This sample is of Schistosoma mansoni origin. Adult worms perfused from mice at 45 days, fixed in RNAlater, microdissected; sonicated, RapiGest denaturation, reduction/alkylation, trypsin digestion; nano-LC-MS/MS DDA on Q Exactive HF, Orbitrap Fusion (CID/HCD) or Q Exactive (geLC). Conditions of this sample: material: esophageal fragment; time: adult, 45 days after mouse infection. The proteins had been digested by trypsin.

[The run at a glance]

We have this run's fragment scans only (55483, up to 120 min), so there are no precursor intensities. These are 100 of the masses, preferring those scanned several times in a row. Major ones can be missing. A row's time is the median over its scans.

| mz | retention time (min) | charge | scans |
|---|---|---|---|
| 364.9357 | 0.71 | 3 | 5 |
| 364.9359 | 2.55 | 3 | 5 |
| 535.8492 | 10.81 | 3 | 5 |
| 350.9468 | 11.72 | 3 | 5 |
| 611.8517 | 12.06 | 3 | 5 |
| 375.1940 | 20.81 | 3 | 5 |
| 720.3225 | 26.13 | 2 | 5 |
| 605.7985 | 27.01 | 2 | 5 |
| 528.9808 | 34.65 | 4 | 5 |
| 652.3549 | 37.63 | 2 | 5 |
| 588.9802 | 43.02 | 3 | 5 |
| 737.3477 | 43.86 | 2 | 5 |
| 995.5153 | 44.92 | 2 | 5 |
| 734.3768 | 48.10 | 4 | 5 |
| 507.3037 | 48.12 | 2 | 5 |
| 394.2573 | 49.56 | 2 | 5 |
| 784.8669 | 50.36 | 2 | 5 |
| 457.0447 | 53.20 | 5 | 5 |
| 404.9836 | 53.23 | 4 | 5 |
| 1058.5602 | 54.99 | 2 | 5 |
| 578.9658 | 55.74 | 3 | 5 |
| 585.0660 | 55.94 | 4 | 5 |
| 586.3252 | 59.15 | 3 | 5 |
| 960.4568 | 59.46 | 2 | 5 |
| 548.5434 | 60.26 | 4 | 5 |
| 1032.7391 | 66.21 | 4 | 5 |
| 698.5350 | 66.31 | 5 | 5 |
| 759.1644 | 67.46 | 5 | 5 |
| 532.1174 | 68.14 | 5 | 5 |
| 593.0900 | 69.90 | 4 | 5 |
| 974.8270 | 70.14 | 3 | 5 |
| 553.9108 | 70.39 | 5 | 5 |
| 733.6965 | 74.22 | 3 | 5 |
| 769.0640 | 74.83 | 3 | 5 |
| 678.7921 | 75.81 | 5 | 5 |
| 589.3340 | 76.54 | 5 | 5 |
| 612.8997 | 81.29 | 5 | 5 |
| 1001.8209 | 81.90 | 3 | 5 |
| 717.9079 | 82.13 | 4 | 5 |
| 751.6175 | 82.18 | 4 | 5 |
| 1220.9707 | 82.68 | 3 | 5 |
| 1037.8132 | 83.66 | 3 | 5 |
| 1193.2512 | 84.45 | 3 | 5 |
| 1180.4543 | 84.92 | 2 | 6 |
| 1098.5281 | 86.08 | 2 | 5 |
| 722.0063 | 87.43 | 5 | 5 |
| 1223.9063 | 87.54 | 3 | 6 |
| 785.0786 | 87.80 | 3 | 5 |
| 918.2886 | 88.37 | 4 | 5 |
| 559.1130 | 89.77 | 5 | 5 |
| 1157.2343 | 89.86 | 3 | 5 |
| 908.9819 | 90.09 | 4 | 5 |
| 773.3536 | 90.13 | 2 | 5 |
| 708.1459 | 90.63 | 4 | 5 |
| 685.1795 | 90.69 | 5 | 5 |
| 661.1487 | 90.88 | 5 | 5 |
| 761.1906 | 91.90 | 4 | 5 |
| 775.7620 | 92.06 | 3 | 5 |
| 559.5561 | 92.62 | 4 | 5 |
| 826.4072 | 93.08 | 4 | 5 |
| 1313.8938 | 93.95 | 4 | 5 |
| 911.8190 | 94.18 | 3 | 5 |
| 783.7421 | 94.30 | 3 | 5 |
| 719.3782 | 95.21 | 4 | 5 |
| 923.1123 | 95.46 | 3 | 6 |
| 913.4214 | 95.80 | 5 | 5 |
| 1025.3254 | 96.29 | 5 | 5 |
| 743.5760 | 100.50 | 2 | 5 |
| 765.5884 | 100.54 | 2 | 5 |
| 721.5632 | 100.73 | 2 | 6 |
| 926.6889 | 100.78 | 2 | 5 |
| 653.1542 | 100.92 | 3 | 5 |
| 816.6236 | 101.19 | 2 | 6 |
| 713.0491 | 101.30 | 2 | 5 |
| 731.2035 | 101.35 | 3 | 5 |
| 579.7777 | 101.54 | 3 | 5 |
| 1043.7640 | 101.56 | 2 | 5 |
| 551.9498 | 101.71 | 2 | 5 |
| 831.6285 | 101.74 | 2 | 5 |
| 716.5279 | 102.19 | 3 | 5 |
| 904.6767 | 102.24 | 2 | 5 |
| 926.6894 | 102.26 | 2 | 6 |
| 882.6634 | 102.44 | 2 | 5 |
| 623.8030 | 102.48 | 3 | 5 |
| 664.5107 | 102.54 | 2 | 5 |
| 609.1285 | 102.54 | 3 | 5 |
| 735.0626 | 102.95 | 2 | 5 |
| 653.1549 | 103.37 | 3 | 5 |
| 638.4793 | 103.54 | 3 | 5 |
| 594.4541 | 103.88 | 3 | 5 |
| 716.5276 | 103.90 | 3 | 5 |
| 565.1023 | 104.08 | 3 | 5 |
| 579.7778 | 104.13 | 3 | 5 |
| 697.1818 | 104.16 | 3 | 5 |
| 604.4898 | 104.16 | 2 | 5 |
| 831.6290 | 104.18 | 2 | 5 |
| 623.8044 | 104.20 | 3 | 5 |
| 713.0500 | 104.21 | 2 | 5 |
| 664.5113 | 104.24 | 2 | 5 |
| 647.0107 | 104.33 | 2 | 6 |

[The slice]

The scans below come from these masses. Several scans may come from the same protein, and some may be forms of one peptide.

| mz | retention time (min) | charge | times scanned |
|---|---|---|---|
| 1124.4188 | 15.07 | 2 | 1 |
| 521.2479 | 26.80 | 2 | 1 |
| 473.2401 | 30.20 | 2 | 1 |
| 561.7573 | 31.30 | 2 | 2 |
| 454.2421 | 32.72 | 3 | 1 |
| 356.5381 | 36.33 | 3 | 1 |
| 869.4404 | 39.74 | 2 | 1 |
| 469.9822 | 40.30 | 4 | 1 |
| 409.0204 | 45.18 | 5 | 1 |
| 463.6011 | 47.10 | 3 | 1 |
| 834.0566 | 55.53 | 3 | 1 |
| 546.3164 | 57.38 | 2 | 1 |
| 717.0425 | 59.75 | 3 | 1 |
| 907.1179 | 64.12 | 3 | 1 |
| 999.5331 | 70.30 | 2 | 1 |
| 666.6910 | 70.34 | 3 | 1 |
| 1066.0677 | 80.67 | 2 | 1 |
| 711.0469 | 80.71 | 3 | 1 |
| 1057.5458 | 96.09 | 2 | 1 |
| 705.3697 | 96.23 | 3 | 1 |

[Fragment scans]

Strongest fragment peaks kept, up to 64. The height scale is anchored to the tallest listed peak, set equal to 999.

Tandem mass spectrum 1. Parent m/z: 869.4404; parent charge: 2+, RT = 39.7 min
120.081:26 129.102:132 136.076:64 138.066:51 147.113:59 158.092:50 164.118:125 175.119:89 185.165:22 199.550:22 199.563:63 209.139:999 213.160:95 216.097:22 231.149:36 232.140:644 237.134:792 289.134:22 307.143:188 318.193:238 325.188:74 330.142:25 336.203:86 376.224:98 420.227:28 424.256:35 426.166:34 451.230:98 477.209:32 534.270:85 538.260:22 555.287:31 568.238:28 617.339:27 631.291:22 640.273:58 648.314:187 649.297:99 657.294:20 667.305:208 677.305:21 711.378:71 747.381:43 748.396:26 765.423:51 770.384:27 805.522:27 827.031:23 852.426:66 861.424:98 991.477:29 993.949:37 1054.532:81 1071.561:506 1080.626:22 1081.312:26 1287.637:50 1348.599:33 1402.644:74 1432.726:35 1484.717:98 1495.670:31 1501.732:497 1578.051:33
What each peak is:
y1-H2O: 129.10
y1: 147.11
a2: 209.14
b2: 237.13
y2-H2O: 289.13
y2: 307.14
b3-H2O: 318.19
internal PLN: 325.19
b3: 336.20
y3: 420.23
internal PLNV: 424.26
b4: 451.23
y4: 534.27
b5: 538.26
y5-NH3: 631.29
y5: 648.31
b6-H2O: 649.30
b6: 667.31
y6: 747.38
y7: 861.42
b9: 991.48
y9-NH3: 1054.53
y9: 1071.56
y11: 1287.64
y13-NH3: 1484.72
y13: 1501.73
Potential peptides:
  HVVDSEPLNVNNLC(+57.02)K	0.90
Source protein: Leukotriene A4 hydrolase (M01 family) (G4M023)

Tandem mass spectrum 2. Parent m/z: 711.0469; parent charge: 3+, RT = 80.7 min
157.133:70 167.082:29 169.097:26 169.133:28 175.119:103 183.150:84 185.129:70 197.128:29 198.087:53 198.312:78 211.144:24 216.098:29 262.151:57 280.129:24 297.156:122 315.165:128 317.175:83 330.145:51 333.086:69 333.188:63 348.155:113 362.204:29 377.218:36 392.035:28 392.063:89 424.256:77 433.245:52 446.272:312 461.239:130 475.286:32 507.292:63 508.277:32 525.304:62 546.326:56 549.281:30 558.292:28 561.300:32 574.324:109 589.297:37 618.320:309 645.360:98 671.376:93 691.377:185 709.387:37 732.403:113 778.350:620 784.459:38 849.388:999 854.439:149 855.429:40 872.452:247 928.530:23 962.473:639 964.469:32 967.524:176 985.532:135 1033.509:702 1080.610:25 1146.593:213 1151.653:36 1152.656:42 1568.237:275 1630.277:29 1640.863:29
What each peak is:
internal IA-CO: 157.13
internal VP-CO: 169.13
y1: 175.12
internal PI-CO: 183.15
internal IA: 185.13
internal VP: 197.13
b2-H2O: 198.09
internal PI: 211.14
b2: 216.10
y2: 262.15
b3-H2O: 297.16
b3: 315.17
internal PSY-H2O: 330.15
internal C(+57.02)GD: 333.09
y3: 333.19
internal PSY: 348.16
y4: 446.27
internal IPSY: 461.24
b5-H2O: 507.29
b5-NH3: 508.28
b5: 525.30
internal PIPSY: 558.29
y5: 561.30
internal PSYLI: 574.32
y6: 618.32
internal PSYLIA: 645.36
internal PIPSYL: 671.38
b7-H2O: 691.38
b7: 709.39
y7: 778.35
y8: 849.39
b8-H2O: 854.44
b8-NH3: 855.43
b8: 872.45
y9: 962.47
b9-H2O: 967.52
b9: 985.53
y10: 1033.51
b10-H2O: 1080.61
y11: 1146.59
b11-H2O: 1151.65
b11-H2O isotope: 1152.66
Potential peptides:
  QSVPIPSYLIAIAC(+57.02)GDLASR	0.99
Source protein: Leukotriene A4 hydrolase (M01 family) (G4M023)

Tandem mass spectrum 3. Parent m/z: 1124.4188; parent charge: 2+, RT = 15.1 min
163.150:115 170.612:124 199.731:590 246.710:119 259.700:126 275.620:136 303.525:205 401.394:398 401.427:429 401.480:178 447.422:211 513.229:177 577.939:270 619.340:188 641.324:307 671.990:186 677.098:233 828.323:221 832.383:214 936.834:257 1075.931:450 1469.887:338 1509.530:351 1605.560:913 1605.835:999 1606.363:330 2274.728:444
What each peak is: nothing assigned
Potential peptides: unassigned

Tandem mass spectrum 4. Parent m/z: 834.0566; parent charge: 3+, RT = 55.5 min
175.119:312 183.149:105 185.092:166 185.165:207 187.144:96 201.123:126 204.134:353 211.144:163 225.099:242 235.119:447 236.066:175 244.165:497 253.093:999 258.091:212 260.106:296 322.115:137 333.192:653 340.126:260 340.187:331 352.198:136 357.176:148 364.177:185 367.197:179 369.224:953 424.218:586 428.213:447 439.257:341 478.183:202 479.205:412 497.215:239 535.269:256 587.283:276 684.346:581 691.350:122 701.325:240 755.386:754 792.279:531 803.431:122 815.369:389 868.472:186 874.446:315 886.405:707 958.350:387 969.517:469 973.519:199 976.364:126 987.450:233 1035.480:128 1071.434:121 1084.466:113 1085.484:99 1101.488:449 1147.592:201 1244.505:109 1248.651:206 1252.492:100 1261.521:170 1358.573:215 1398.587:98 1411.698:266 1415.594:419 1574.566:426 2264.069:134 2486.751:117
What each peak is:
a2: 225.10
b2: 253.09
b3-H2O: 322.12
y2: 333.19
b3: 340.13
b7: 792.28
y6: 803.43
b9-H2O: 958.35
b9: 976.36
b10-H2O: 1071.43
y9: 1147.59
y10: 1248.65
b11: 1252.49
y11: 1411.70
Potential peptides:
  DHSSYSDPSIYTTDKLEIDWK	0.90
Source protein: Leukotriene A4 hydrolase (M01 family) (G4M023)
Probably co-isolated: HPFDPPSGMQKPTVEDTSDDSVTLAWEPPR/4 at m/z 834.89, with y1 175.12, b2 235.12, y3 369.22, b4 497.22, y5 684.35, y6 755.39, y7 868.47, y8 969.52

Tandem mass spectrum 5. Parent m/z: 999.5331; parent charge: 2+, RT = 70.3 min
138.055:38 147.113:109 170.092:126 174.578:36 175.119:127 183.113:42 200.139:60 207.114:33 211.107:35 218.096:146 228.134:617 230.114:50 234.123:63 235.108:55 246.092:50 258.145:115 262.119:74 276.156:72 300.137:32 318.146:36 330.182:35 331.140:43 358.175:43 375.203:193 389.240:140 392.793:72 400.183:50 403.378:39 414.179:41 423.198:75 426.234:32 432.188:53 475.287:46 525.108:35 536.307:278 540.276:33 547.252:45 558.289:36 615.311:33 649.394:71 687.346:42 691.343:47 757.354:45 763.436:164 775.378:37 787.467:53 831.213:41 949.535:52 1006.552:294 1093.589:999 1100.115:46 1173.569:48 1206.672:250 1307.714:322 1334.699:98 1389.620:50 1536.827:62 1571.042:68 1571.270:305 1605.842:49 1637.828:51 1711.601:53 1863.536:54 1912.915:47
What each peak is:
y1: 147.11
a2: 200.14
internal FS-CO: 207.11
b2-NH3: 211.11
b2: 228.13
internal TQ: 230.11
internal NF-CO: 234.12
internal FS: 235.11
y2-H2O: 258.15
internal NF: 262.12
y2: 276.16
b3-NH3: 358.18
b3: 375.20
y3: 389.24
y4: 536.31
y5: 649.39
b6: 691.34
y6: 763.44
y8: 949.54
y9: 1006.55
y10: 1093.59
y11: 1206.67
y12: 1307.71
y14: 1536.83
y15-H2O: 1605.84
Potential peptides:
  INFSTQTISGSVNIFLEK	0.99
Source protein: Leukotriene A4 hydrolase (M01 family) (G4M023)

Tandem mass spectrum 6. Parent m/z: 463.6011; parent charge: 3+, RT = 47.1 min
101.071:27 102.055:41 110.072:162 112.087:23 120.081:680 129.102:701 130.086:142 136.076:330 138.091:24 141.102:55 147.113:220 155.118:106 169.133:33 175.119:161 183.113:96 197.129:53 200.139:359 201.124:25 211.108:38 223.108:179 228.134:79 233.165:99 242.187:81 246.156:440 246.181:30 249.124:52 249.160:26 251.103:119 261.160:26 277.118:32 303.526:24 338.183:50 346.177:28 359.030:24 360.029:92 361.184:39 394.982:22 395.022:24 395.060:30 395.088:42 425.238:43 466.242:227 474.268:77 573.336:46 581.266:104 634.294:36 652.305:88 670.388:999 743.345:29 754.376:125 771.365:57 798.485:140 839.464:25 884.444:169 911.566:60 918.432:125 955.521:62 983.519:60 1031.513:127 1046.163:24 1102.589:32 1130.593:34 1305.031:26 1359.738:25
What each peak is:
imm. R-NH3: 112.09
imm. Y: 136.08
y1: 175.12
a2: 200.14
b2-NH3: 211.11
b2: 228.13
y2: 246.16
y3: 361.18
internal PVLD: 425.24
y4: 474.27
y5: 573.34
y6: 670.39
y7: 798.49
y8: 911.57
Potential peptides:
  NLSYLKPVLDAR	0.99
Source protein: Prostamide/prostaglandin F synthase (A0A5K4EYR3)

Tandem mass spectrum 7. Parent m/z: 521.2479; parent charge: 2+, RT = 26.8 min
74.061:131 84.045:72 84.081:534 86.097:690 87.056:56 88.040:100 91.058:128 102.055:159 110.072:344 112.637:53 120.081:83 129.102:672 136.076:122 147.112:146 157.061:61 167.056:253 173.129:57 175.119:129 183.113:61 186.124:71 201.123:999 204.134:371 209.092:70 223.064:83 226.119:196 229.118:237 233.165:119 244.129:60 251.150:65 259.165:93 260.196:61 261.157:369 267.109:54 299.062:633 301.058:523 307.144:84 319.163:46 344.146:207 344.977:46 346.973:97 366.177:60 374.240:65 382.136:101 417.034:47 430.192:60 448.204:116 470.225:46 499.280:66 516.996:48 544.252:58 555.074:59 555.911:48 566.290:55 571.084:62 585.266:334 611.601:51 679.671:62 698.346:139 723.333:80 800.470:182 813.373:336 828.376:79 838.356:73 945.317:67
What each peak is:
imm. E-H2O: 84.05
imm. K-NH3: 84.08
imm. L/I: 86.10
a1: 88.04
imm. E: 102.06
imm. H: 110.07
y1-H2O: 129.10
y1: 147.11
y2-H2O: 186.12
a2: 201.12
y2: 204.13
b2: 229.12
internal LH: 251.15
internal HE: 267.11
y3: 319.16
b3: 344.15
internal DLH: 366.18
internal HEN(+0.98): 382.14
y4-H2O: 430.19
y4: 448.20
y5: 585.27
y6: 698.35
b6: 723.33
y7: 813.37
b7: 838.36
Potential peptides:
  DLDLHEN(+0.98)GK	0.99
Source protein: Leukotriene A4 hydrolase (M01 family) (G4M023)

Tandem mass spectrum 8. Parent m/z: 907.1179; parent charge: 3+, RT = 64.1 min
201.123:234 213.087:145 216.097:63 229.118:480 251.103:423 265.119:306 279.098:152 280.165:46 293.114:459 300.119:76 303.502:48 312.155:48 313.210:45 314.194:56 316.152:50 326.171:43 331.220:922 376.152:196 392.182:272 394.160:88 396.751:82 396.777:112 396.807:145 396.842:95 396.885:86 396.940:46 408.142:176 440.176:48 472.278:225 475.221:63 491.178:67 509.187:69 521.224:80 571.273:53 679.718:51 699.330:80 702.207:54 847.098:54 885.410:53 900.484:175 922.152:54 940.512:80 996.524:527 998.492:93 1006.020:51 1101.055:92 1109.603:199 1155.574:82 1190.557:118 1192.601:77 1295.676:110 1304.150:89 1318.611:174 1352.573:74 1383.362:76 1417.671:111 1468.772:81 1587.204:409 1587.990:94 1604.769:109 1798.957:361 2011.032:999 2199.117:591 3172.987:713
What each peak is:
a2: 201.12
internal PD: 213.09
b2: 229.12
internal DY-CO: 251.10
internal YE-CO: 265.12
internal DY: 279.10
internal YE: 293.11
internal SPD: 300.12
y2-H2O: 313.21
y2-NH3: 314.19
y2: 331.22
internal YET-H2O: 376.15
b3: 392.18
internal YET: 394.16
internal DYE: 408.14
internal DYET: 509.19
b4: 521.22
internal PDSSAL: 571.27
y9-NH3: 996.52
y18++: 1006.02
y10-NH3: 1109.60
y21-H2O++: 1155.57
y11-NH3: 1295.68
y16: 1798.96
y18: 2011.03
y20: 2199.12
Potential peptides:
  IDYETSPDSSALQWLGPQLTADRR	0.90
Source protein: Leukotriene A4 hydrolase (M01 family) (G4M023)

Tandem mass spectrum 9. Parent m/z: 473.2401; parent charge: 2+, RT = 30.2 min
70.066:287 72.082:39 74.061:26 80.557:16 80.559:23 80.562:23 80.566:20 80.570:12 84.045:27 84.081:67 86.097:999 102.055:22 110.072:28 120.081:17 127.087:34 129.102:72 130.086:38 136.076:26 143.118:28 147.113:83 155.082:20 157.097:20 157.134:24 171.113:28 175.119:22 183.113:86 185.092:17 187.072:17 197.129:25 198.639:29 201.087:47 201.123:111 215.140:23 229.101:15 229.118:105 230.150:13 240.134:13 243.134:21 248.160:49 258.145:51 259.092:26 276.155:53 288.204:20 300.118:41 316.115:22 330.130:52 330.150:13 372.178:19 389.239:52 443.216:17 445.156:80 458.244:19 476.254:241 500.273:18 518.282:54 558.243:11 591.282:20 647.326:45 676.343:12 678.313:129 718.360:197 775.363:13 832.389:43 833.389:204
What each peak is:
imm. P: 70.07
imm. T: 74.06
imm. K-NH3: 84.08
imm. L/I: 86.10
internal GP-CO: 127.09
y1-H2O: 129.10
y1-NH3: 130.09
a2: 143.12
y1: 147.11
internal GP: 155.08
internal PS-CO: 157.10
b2: 171.11
internal PS: 185.09
internal PM: 229.10
y2-H2O: 230.15
y2: 248.16
internal PSD: 300.12
internal PMT: 330.15
y4-H2O: 458.24
y4: 476.25
y5: 591.28
y6: 678.31
y7: 775.36
y8: 832.39
Potential peptides:
  LGPSDPMTK	0.99
Source protein: Leukotriene A4 hydrolase (M01 family) (G4M023)

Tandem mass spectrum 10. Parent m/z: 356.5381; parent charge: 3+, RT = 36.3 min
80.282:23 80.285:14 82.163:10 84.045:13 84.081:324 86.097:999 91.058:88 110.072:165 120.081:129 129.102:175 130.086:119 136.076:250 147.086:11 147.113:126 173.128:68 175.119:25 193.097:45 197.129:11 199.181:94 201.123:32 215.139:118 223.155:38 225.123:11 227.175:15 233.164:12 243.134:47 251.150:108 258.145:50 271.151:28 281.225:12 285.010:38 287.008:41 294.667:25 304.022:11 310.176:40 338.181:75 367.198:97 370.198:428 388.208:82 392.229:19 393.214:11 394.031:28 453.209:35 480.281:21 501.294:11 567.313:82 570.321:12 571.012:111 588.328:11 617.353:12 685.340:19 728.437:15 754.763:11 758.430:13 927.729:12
What each peak is:
imm. K-NH3: 84.08
imm. L/I: 86.10
imm. H: 110.07
y1-H2O: 129.10
y1-NH3: 130.09
imm. Y: 136.08
y1: 147.11
internal LS-CO: 173.13
internal LS: 201.12
a2: 223.16
b2: 251.15
internal SLG: 258.15
b5++: 294.67
y2: 310.18
internal HLS: 338.18
y3: 367.20
b3-H2O: 370.20
b3: 388.21
y4: 480.28
b4: 501.29
y5: 567.31
b5: 588.33
b7: 758.43
Potential peptides:
  HLHLSLGYK	0.99
Source protein: Leukotriene A4 hydrolase (M01 family) (G4M023)

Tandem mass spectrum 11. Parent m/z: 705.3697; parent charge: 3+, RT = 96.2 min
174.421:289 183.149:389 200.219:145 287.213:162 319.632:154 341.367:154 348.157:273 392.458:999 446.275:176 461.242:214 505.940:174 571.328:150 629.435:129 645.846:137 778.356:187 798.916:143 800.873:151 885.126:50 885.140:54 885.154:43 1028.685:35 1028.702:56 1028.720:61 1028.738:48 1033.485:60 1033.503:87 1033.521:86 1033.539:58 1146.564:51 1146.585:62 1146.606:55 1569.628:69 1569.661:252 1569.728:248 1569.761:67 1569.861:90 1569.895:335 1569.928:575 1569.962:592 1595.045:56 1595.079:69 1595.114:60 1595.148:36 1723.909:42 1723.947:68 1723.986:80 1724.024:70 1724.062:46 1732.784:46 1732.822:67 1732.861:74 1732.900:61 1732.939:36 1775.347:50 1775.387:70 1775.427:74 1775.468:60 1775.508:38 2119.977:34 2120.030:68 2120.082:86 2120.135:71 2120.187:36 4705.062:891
Compared with scan 2, the neutral mass is about 17.03 Da lighter. Shared peaks include scan 2's y4, y7, y10 and y11.
What each peak is:
y4: 446.28
y7: 778.36
y10: 1033.50
y11: 1146.59
Potential peptides:
  (-17.03)-QSVPIPSYLIAIAC(+57.02)GDLASR	0.60
  something unlisted	0.40
Source protein: Leukotriene A4 hydrolase (M01 family) (G4M023), if the peptide is right

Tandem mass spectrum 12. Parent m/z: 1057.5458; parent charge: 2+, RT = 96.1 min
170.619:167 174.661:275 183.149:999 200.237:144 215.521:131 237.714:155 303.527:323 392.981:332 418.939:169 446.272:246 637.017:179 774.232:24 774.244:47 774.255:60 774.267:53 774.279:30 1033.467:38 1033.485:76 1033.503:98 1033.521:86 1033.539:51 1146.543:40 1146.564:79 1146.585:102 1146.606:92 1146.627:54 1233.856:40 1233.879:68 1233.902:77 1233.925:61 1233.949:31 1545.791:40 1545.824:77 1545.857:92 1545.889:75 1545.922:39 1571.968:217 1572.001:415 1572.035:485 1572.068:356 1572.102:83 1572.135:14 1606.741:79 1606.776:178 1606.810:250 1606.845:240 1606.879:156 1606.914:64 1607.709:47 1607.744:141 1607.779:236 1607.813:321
Against scan 2, this peptide measures about 17.04 Da lighter. The peaks in common include scan 2's y4, y10 and y11.
What each peak is:
y4: 446.27
y10: 1033.50
y11: 1146.59
y15: 1606.81
Potential peptides:
  (-17.03)-QSVPIPSYLIAIAC(+57.02)GDLASR	0.60
  something unlisted	0.40
Source protein: Leukotriene A4 hydrolase (M01 family) (G4M023), if the peptide is right

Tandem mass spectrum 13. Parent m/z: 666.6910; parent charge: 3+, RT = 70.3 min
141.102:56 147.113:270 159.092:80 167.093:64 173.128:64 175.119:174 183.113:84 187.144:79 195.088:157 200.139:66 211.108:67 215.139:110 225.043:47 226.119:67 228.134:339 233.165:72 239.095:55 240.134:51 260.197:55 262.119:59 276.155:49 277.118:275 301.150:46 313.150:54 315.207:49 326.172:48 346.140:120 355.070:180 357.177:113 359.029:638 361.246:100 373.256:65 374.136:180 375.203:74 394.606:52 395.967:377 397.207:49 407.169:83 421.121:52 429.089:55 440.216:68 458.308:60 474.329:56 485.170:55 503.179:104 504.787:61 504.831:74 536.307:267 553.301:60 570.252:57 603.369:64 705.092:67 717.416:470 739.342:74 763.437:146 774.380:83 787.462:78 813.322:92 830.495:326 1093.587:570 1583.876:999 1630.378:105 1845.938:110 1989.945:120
Same neutral mass as scan 5, at another charge and at about the same time. The peaks in common include scan 5's b2, b3, y1, y2, y4, y6 and y10.
What each peak is:
y1: 147.11
a2: 200.14
b2-NH3: 211.11
b2: 228.13
y2: 276.16
internal SVN: 301.15
b3: 375.20
y4: 536.31
y6: 763.44
b7-H2O: 774.38
y10: 1093.59
Potential peptides:
  INFSTQTISGSVNIFLEK	0.90
Source protein: Leukotriene A4 hydrolase (M01 family) (G4M023)

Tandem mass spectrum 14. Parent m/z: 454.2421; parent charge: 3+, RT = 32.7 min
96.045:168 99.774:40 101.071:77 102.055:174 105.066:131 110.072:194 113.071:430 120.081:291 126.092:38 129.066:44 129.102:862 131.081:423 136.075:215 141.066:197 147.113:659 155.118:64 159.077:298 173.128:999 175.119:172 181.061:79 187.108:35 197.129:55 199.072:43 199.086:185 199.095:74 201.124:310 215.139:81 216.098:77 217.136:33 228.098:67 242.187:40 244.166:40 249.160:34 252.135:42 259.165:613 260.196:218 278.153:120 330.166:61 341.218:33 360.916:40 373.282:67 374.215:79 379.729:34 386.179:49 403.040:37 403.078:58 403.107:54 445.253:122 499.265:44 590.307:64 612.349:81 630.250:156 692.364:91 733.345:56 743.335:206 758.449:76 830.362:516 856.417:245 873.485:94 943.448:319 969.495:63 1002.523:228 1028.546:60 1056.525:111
What each peak is:
imm. E: 102.06
y1-H2O: 129.10
a2: 131.08
b2-H2O: 141.07
y1: 147.11
b2: 159.08
b3-H2O: 228.10
y2-H2O: 242.19
y2: 260.20
internal SLE: 330.17
y3: 373.28
y6++: 379.73
internal DNR: 386.18
internal NRDI: 499.27
y6: 758.45
y7: 873.49
y8: 1002.52
Potential peptides:
  GTSLEDNRDILK	0.99
Source protein: Trafficking protein particle complex subunit (G4M0U2)

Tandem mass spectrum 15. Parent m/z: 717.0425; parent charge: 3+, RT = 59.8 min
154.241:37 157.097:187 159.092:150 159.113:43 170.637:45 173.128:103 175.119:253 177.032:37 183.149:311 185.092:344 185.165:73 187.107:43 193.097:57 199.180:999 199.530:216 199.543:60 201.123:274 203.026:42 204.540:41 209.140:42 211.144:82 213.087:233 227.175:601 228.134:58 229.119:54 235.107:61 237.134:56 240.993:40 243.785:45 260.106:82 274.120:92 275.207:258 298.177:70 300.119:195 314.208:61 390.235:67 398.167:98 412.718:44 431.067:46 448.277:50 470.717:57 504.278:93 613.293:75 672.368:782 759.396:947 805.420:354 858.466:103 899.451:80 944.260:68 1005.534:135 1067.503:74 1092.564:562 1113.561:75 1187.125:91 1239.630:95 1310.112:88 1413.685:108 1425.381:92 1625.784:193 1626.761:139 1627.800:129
What each peak is:
internal SP-CO: 157.10
internal LS-CO: 173.13
internal PI-CO: 183.15
internal SP: 185.09
y3-NH3++: 187.11
a2: 199.18
internal LS: 201.12
internal PI: 211.14
internal PD: 213.09
b2: 227.18
internal SF: 235.11
y2: 275.21
internal LSP: 298.18
internal PDS: 300.12
b3: 314.21
y3: 390.24
internal PAND: 398.17
y4: 504.28
y6: 672.37
y7: 759.40
y8: 858.47
y9: 1005.53
y10: 1092.56
y11: 1239.63
y13: 1413.69
y15: 1625.78
Potential peptides:
  LLSPIPDSSFSFVSPANDKK	0.99
Source protein: Trafficking protein particle complex subunit (G4M0U2)

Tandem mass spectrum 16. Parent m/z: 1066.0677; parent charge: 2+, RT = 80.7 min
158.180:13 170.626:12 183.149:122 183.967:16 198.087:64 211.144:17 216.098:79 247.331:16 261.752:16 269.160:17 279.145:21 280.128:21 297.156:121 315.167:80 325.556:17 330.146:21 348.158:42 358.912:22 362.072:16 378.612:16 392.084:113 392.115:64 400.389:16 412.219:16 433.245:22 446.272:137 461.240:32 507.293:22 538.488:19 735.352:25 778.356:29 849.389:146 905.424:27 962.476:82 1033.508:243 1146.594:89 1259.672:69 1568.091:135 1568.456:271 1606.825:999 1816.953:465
Same neutral mass as scan 2, in a different charge state and at about the same time. The peaks in common include scan 2's b2, b3, y4, y7, y8, y9, y10 and y11.
What each peak is:
internal PI-CO: 183.15
b2-H2O: 198.09
internal PI: 211.14
b2: 216.10
b3-H2O: 297.16
b3: 315.17
internal PSY-H2O: 330.15
internal PSY: 348.16
b4: 412.22
y4: 446.27
internal IPSY: 461.24
b5-H2O: 507.29
y7: 778.36
y8: 849.39
y9: 962.48
y10: 1033.51
y11: 1146.59
y12: 1259.67
y15: 1606.83
y17: 1816.95
Potential peptides:
  QSVPIPSYLIAIAC(+57.02)GDLASR	0.99
Source protein: Leukotriene A4 hydrolase (M01 family) (G4M023)

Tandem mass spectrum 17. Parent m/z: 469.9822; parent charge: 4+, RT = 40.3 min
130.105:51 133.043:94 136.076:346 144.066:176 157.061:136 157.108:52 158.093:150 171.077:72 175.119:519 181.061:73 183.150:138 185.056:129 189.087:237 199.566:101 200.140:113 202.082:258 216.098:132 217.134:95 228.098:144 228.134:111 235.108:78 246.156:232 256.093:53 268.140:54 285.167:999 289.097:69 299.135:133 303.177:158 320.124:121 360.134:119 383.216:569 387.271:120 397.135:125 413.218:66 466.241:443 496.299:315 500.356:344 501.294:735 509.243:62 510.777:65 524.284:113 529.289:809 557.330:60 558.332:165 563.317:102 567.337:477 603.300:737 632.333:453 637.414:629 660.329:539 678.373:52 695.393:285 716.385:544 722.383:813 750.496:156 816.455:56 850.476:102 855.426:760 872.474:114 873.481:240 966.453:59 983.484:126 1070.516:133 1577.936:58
What each peak is:
imm. C(cam): 133.04
y1-H2O: 157.11
y1-NH3: 158.09
y1: 175.12
y2: 246.16
b2-NH3: 268.14
b2: 285.17
internal C(+57.02)QA: 360.13
y3: 383.22
y4: 496.30
a4: 501.29
b4: 529.29
y5: 567.34
a5: 632.33
b5: 660.33
y6-NH3: 678.37
y6: 695.39
y7: 855.43
y8-NH3: 966.45
y8: 983.48
y9: 1070.52
Potential peptides:
  RQPFMFSQC(+57.02)QAIHAR	0.99
Source protein: Leukotriene A4 hydrolase (M01 family) (G4M023)
Probably co-isolated: SNADFGVIHYAGR/3 at m/z 469.57, with b2 202.08, y3 303.18, y4 466.24, y5 603.30, y6 716.39, y8 872.47

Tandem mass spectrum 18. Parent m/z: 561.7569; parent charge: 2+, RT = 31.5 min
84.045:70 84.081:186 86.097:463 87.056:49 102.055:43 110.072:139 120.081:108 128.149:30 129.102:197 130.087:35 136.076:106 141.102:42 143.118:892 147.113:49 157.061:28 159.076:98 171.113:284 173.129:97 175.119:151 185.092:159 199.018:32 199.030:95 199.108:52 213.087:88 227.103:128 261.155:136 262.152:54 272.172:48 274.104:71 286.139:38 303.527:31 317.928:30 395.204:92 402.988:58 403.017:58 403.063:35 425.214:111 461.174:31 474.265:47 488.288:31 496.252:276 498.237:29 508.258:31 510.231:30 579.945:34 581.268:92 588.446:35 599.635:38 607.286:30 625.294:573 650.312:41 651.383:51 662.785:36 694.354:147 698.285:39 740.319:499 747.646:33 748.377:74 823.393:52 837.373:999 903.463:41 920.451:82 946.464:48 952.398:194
What each peak is:
imm. E-H2O: 84.05
imm. L/I: 86.10
imm. E: 102.06
imm. Y: 136.08
a2: 143.12
b2: 171.11
y1: 175.12
internal DP-CO: 185.09
internal DP: 213.09
y2: 262.15
b3: 286.14
y3: 425.21
y4: 496.25
y5-H2O: 607.29
y5: 625.29
y6: 740.32
y7: 837.37
y8: 952.40
Potential peptides:
  GIDPDEAYSR	0.99
Source protein: Leukotriene A4 hydrolase (M01 family) (G4M023)

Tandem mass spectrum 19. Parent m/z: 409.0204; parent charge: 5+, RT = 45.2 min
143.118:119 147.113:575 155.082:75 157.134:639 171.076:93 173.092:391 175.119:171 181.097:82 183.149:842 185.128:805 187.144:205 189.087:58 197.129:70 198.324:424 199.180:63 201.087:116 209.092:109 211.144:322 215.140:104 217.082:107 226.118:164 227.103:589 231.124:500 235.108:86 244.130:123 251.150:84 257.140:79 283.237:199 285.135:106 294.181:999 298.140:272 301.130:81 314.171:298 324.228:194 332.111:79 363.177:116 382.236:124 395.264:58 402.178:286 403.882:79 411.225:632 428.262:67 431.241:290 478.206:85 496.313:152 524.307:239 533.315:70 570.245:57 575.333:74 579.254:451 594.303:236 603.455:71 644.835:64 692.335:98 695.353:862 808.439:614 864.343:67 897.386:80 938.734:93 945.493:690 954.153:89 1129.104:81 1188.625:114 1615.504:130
What each peak is:
y1: 147.11
a2: 157.13
internal AE-CO: 173.09
internal PL-CO: 183.15
b2: 185.13
internal LT-CO: 187.14
internal TD-CO: 189.09
internal LT-H2O: 197.13
internal AE: 201.09
internal EP-H2O: 209.09
internal PL: 211.14
internal LT: 215.14
internal TD: 217.08
internal EP: 227.10
internal DK: 244.13
internal HL: 251.15
internal HF-CO: 257.14
internal HF: 285.14
y2: 294.18
internal AEP: 298.14
internal YH: 301.13
b3: 314.17
internal PLL: 324.23
internal TDD: 332.11
internal TYH: 402.18
b4: 411.23
y3: 431.24
a5: 496.31
b5: 524.31
y4: 594.30
y5: 695.35
y6: 808.44
y7: 945.49
y9: 1188.63
Potential peptides:
  IAEPLLTDDKHLTYHFK	0.99
Source protein: Leukotriene A4 hydrolase (M01 family) (G4M023)

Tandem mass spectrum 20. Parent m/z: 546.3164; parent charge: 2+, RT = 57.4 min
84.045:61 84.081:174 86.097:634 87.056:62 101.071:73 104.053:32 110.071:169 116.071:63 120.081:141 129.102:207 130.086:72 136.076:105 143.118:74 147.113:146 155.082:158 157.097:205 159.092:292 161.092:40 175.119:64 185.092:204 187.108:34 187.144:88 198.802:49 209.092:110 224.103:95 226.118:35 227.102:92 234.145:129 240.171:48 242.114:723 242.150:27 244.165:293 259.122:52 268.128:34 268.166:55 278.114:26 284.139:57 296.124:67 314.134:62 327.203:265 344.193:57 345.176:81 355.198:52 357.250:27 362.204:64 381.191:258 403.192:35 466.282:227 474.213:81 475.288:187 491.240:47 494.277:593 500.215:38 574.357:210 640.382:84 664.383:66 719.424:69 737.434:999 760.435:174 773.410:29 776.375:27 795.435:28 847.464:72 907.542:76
What each peak is:
imm. K-NH3: 84.08
imm. L/I: 86.10
y1-H2O: 129.10
y1-NH3: 130.09
y1: 147.11
internal PG: 155.08
a2: 157.10
imm. W: 159.09
b2: 185.09
b3-H2O: 224.10
b3: 242.11
y2: 244.17
internal PGL: 268.17
internal PW: 284.14
a4: 327.20
b4: 355.20
y3: 357.25
internal PPW: 381.19
internal LPPW: 494.28
y5: 640.38
y6: 737.43
y8: 907.54
Potential peptides:
  SPGLPPWIPK	0.99
Source protein: Leukotriene A4 hydrolase (M01 family) (G4M023)

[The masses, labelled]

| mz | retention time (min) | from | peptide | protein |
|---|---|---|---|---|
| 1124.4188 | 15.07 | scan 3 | no label | - |
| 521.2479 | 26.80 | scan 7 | DLDLHEN(+0.98)GK | Leukotriene A4 hydrolase (M01 family) (G4M023) |
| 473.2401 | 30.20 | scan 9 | LGPSDPMTK | Leukotriene A4 hydrolase (M01 family) (G4M023) |
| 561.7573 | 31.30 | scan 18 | GIDPDEAYSR | Leukotriene A4 hydrolase (M01 family) (G4M023) |
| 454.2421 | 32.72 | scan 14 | GTSLEDNRDILK | Trafficking protein particle complex subunit (G4M0U2) |
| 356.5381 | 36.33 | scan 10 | HLHLSLGYK | Leukotriene A4 hydrolase (M01 family) (G4M023) |
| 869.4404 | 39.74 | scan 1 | HVVDSEPLNVNNLC(+57.02)K | Leukotriene A4 hydrolase (M01 family) (G4M023) |
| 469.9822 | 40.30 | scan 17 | RQPFMFSQC(+57.02)QAIHAR | Leukotriene A4 hydrolase (M01 family) (G4M023) |
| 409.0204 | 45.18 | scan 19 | IAEPLLTDDKHLTYHFK | Leukotriene A4 hydrolase (M01 family) (G4M023) |
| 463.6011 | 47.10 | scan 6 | NLSYLKPVLDAR | Prostamide/prostaglandin F synthase (A0A5K4EYR3) |
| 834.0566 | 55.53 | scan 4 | DHSSYSDPSIYTTDKLEIDWK | Leukotriene A4 hydrolase (M01 family) (G4M023) |
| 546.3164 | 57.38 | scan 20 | SPGLPPWIPK | Leukotriene A4 hydrolase (M01 family) (G4M023) |
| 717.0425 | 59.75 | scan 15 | LLSPIPDSSFSFVSPANDKK | Trafficking protein particle complex subunit (G4M0U2) |
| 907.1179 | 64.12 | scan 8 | IDYETSPDSSALQWLGPQLTADRR | Leukotriene A4 hydrolase (M01 family) (G4M023) |
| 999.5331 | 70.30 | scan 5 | INFSTQTISGSVNIFLEK | Leukotriene A4 hydrolase (M01 family) (G4M023) |
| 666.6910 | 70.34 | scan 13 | INFSTQTISGSVNIFLEK | Leukotriene A4 hydrolase (M01 family) (G4M023) |
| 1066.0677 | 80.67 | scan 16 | QSVPIPSYLIAIAC(+57.02)GDLASR | Leukotriene A4 hydrolase (M01 family) (G4M023) |
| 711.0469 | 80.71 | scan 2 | QSVPIPSYLIAIAC(+57.02)GDLASR | Leukotriene A4 hydrolase (M01 family) (G4M023) |
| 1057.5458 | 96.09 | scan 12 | (-17.03)-QSVPIPSYLIAIAC(+57.02)GDLASR (uncertain) | Leukotriene A4 hydrolase (M01 family) (G4M023), if the peptide is right |
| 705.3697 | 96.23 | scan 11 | (-17.03)-QSVPIPSYLIAIAC(+57.02)GDLASR (uncertain) | Leukotriene A4 hydrolase (M01 family) (G4M023), if the peptide is right |

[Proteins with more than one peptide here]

- Scans 1, 2, 4, 5, 7, 8, 9, 10, 13, 16, 17, 18, 19 and 20: 12 peptides of Leukotriene A4 hydrolase (M01 family) (G4M023). These scans cover residues 6-44, 104-141, 175-211, 338-346, 355-363, 370-379, 447-456, 506-520 and 607-615 of its 620 residues. Scans 11 and 12 may belong here too.
- Scans 14 and 15: 2 peptides of Trafficking protein particle complex subunit (G4M0U2). These scans cover residues 73-84 and 124-143 of its 236 residues.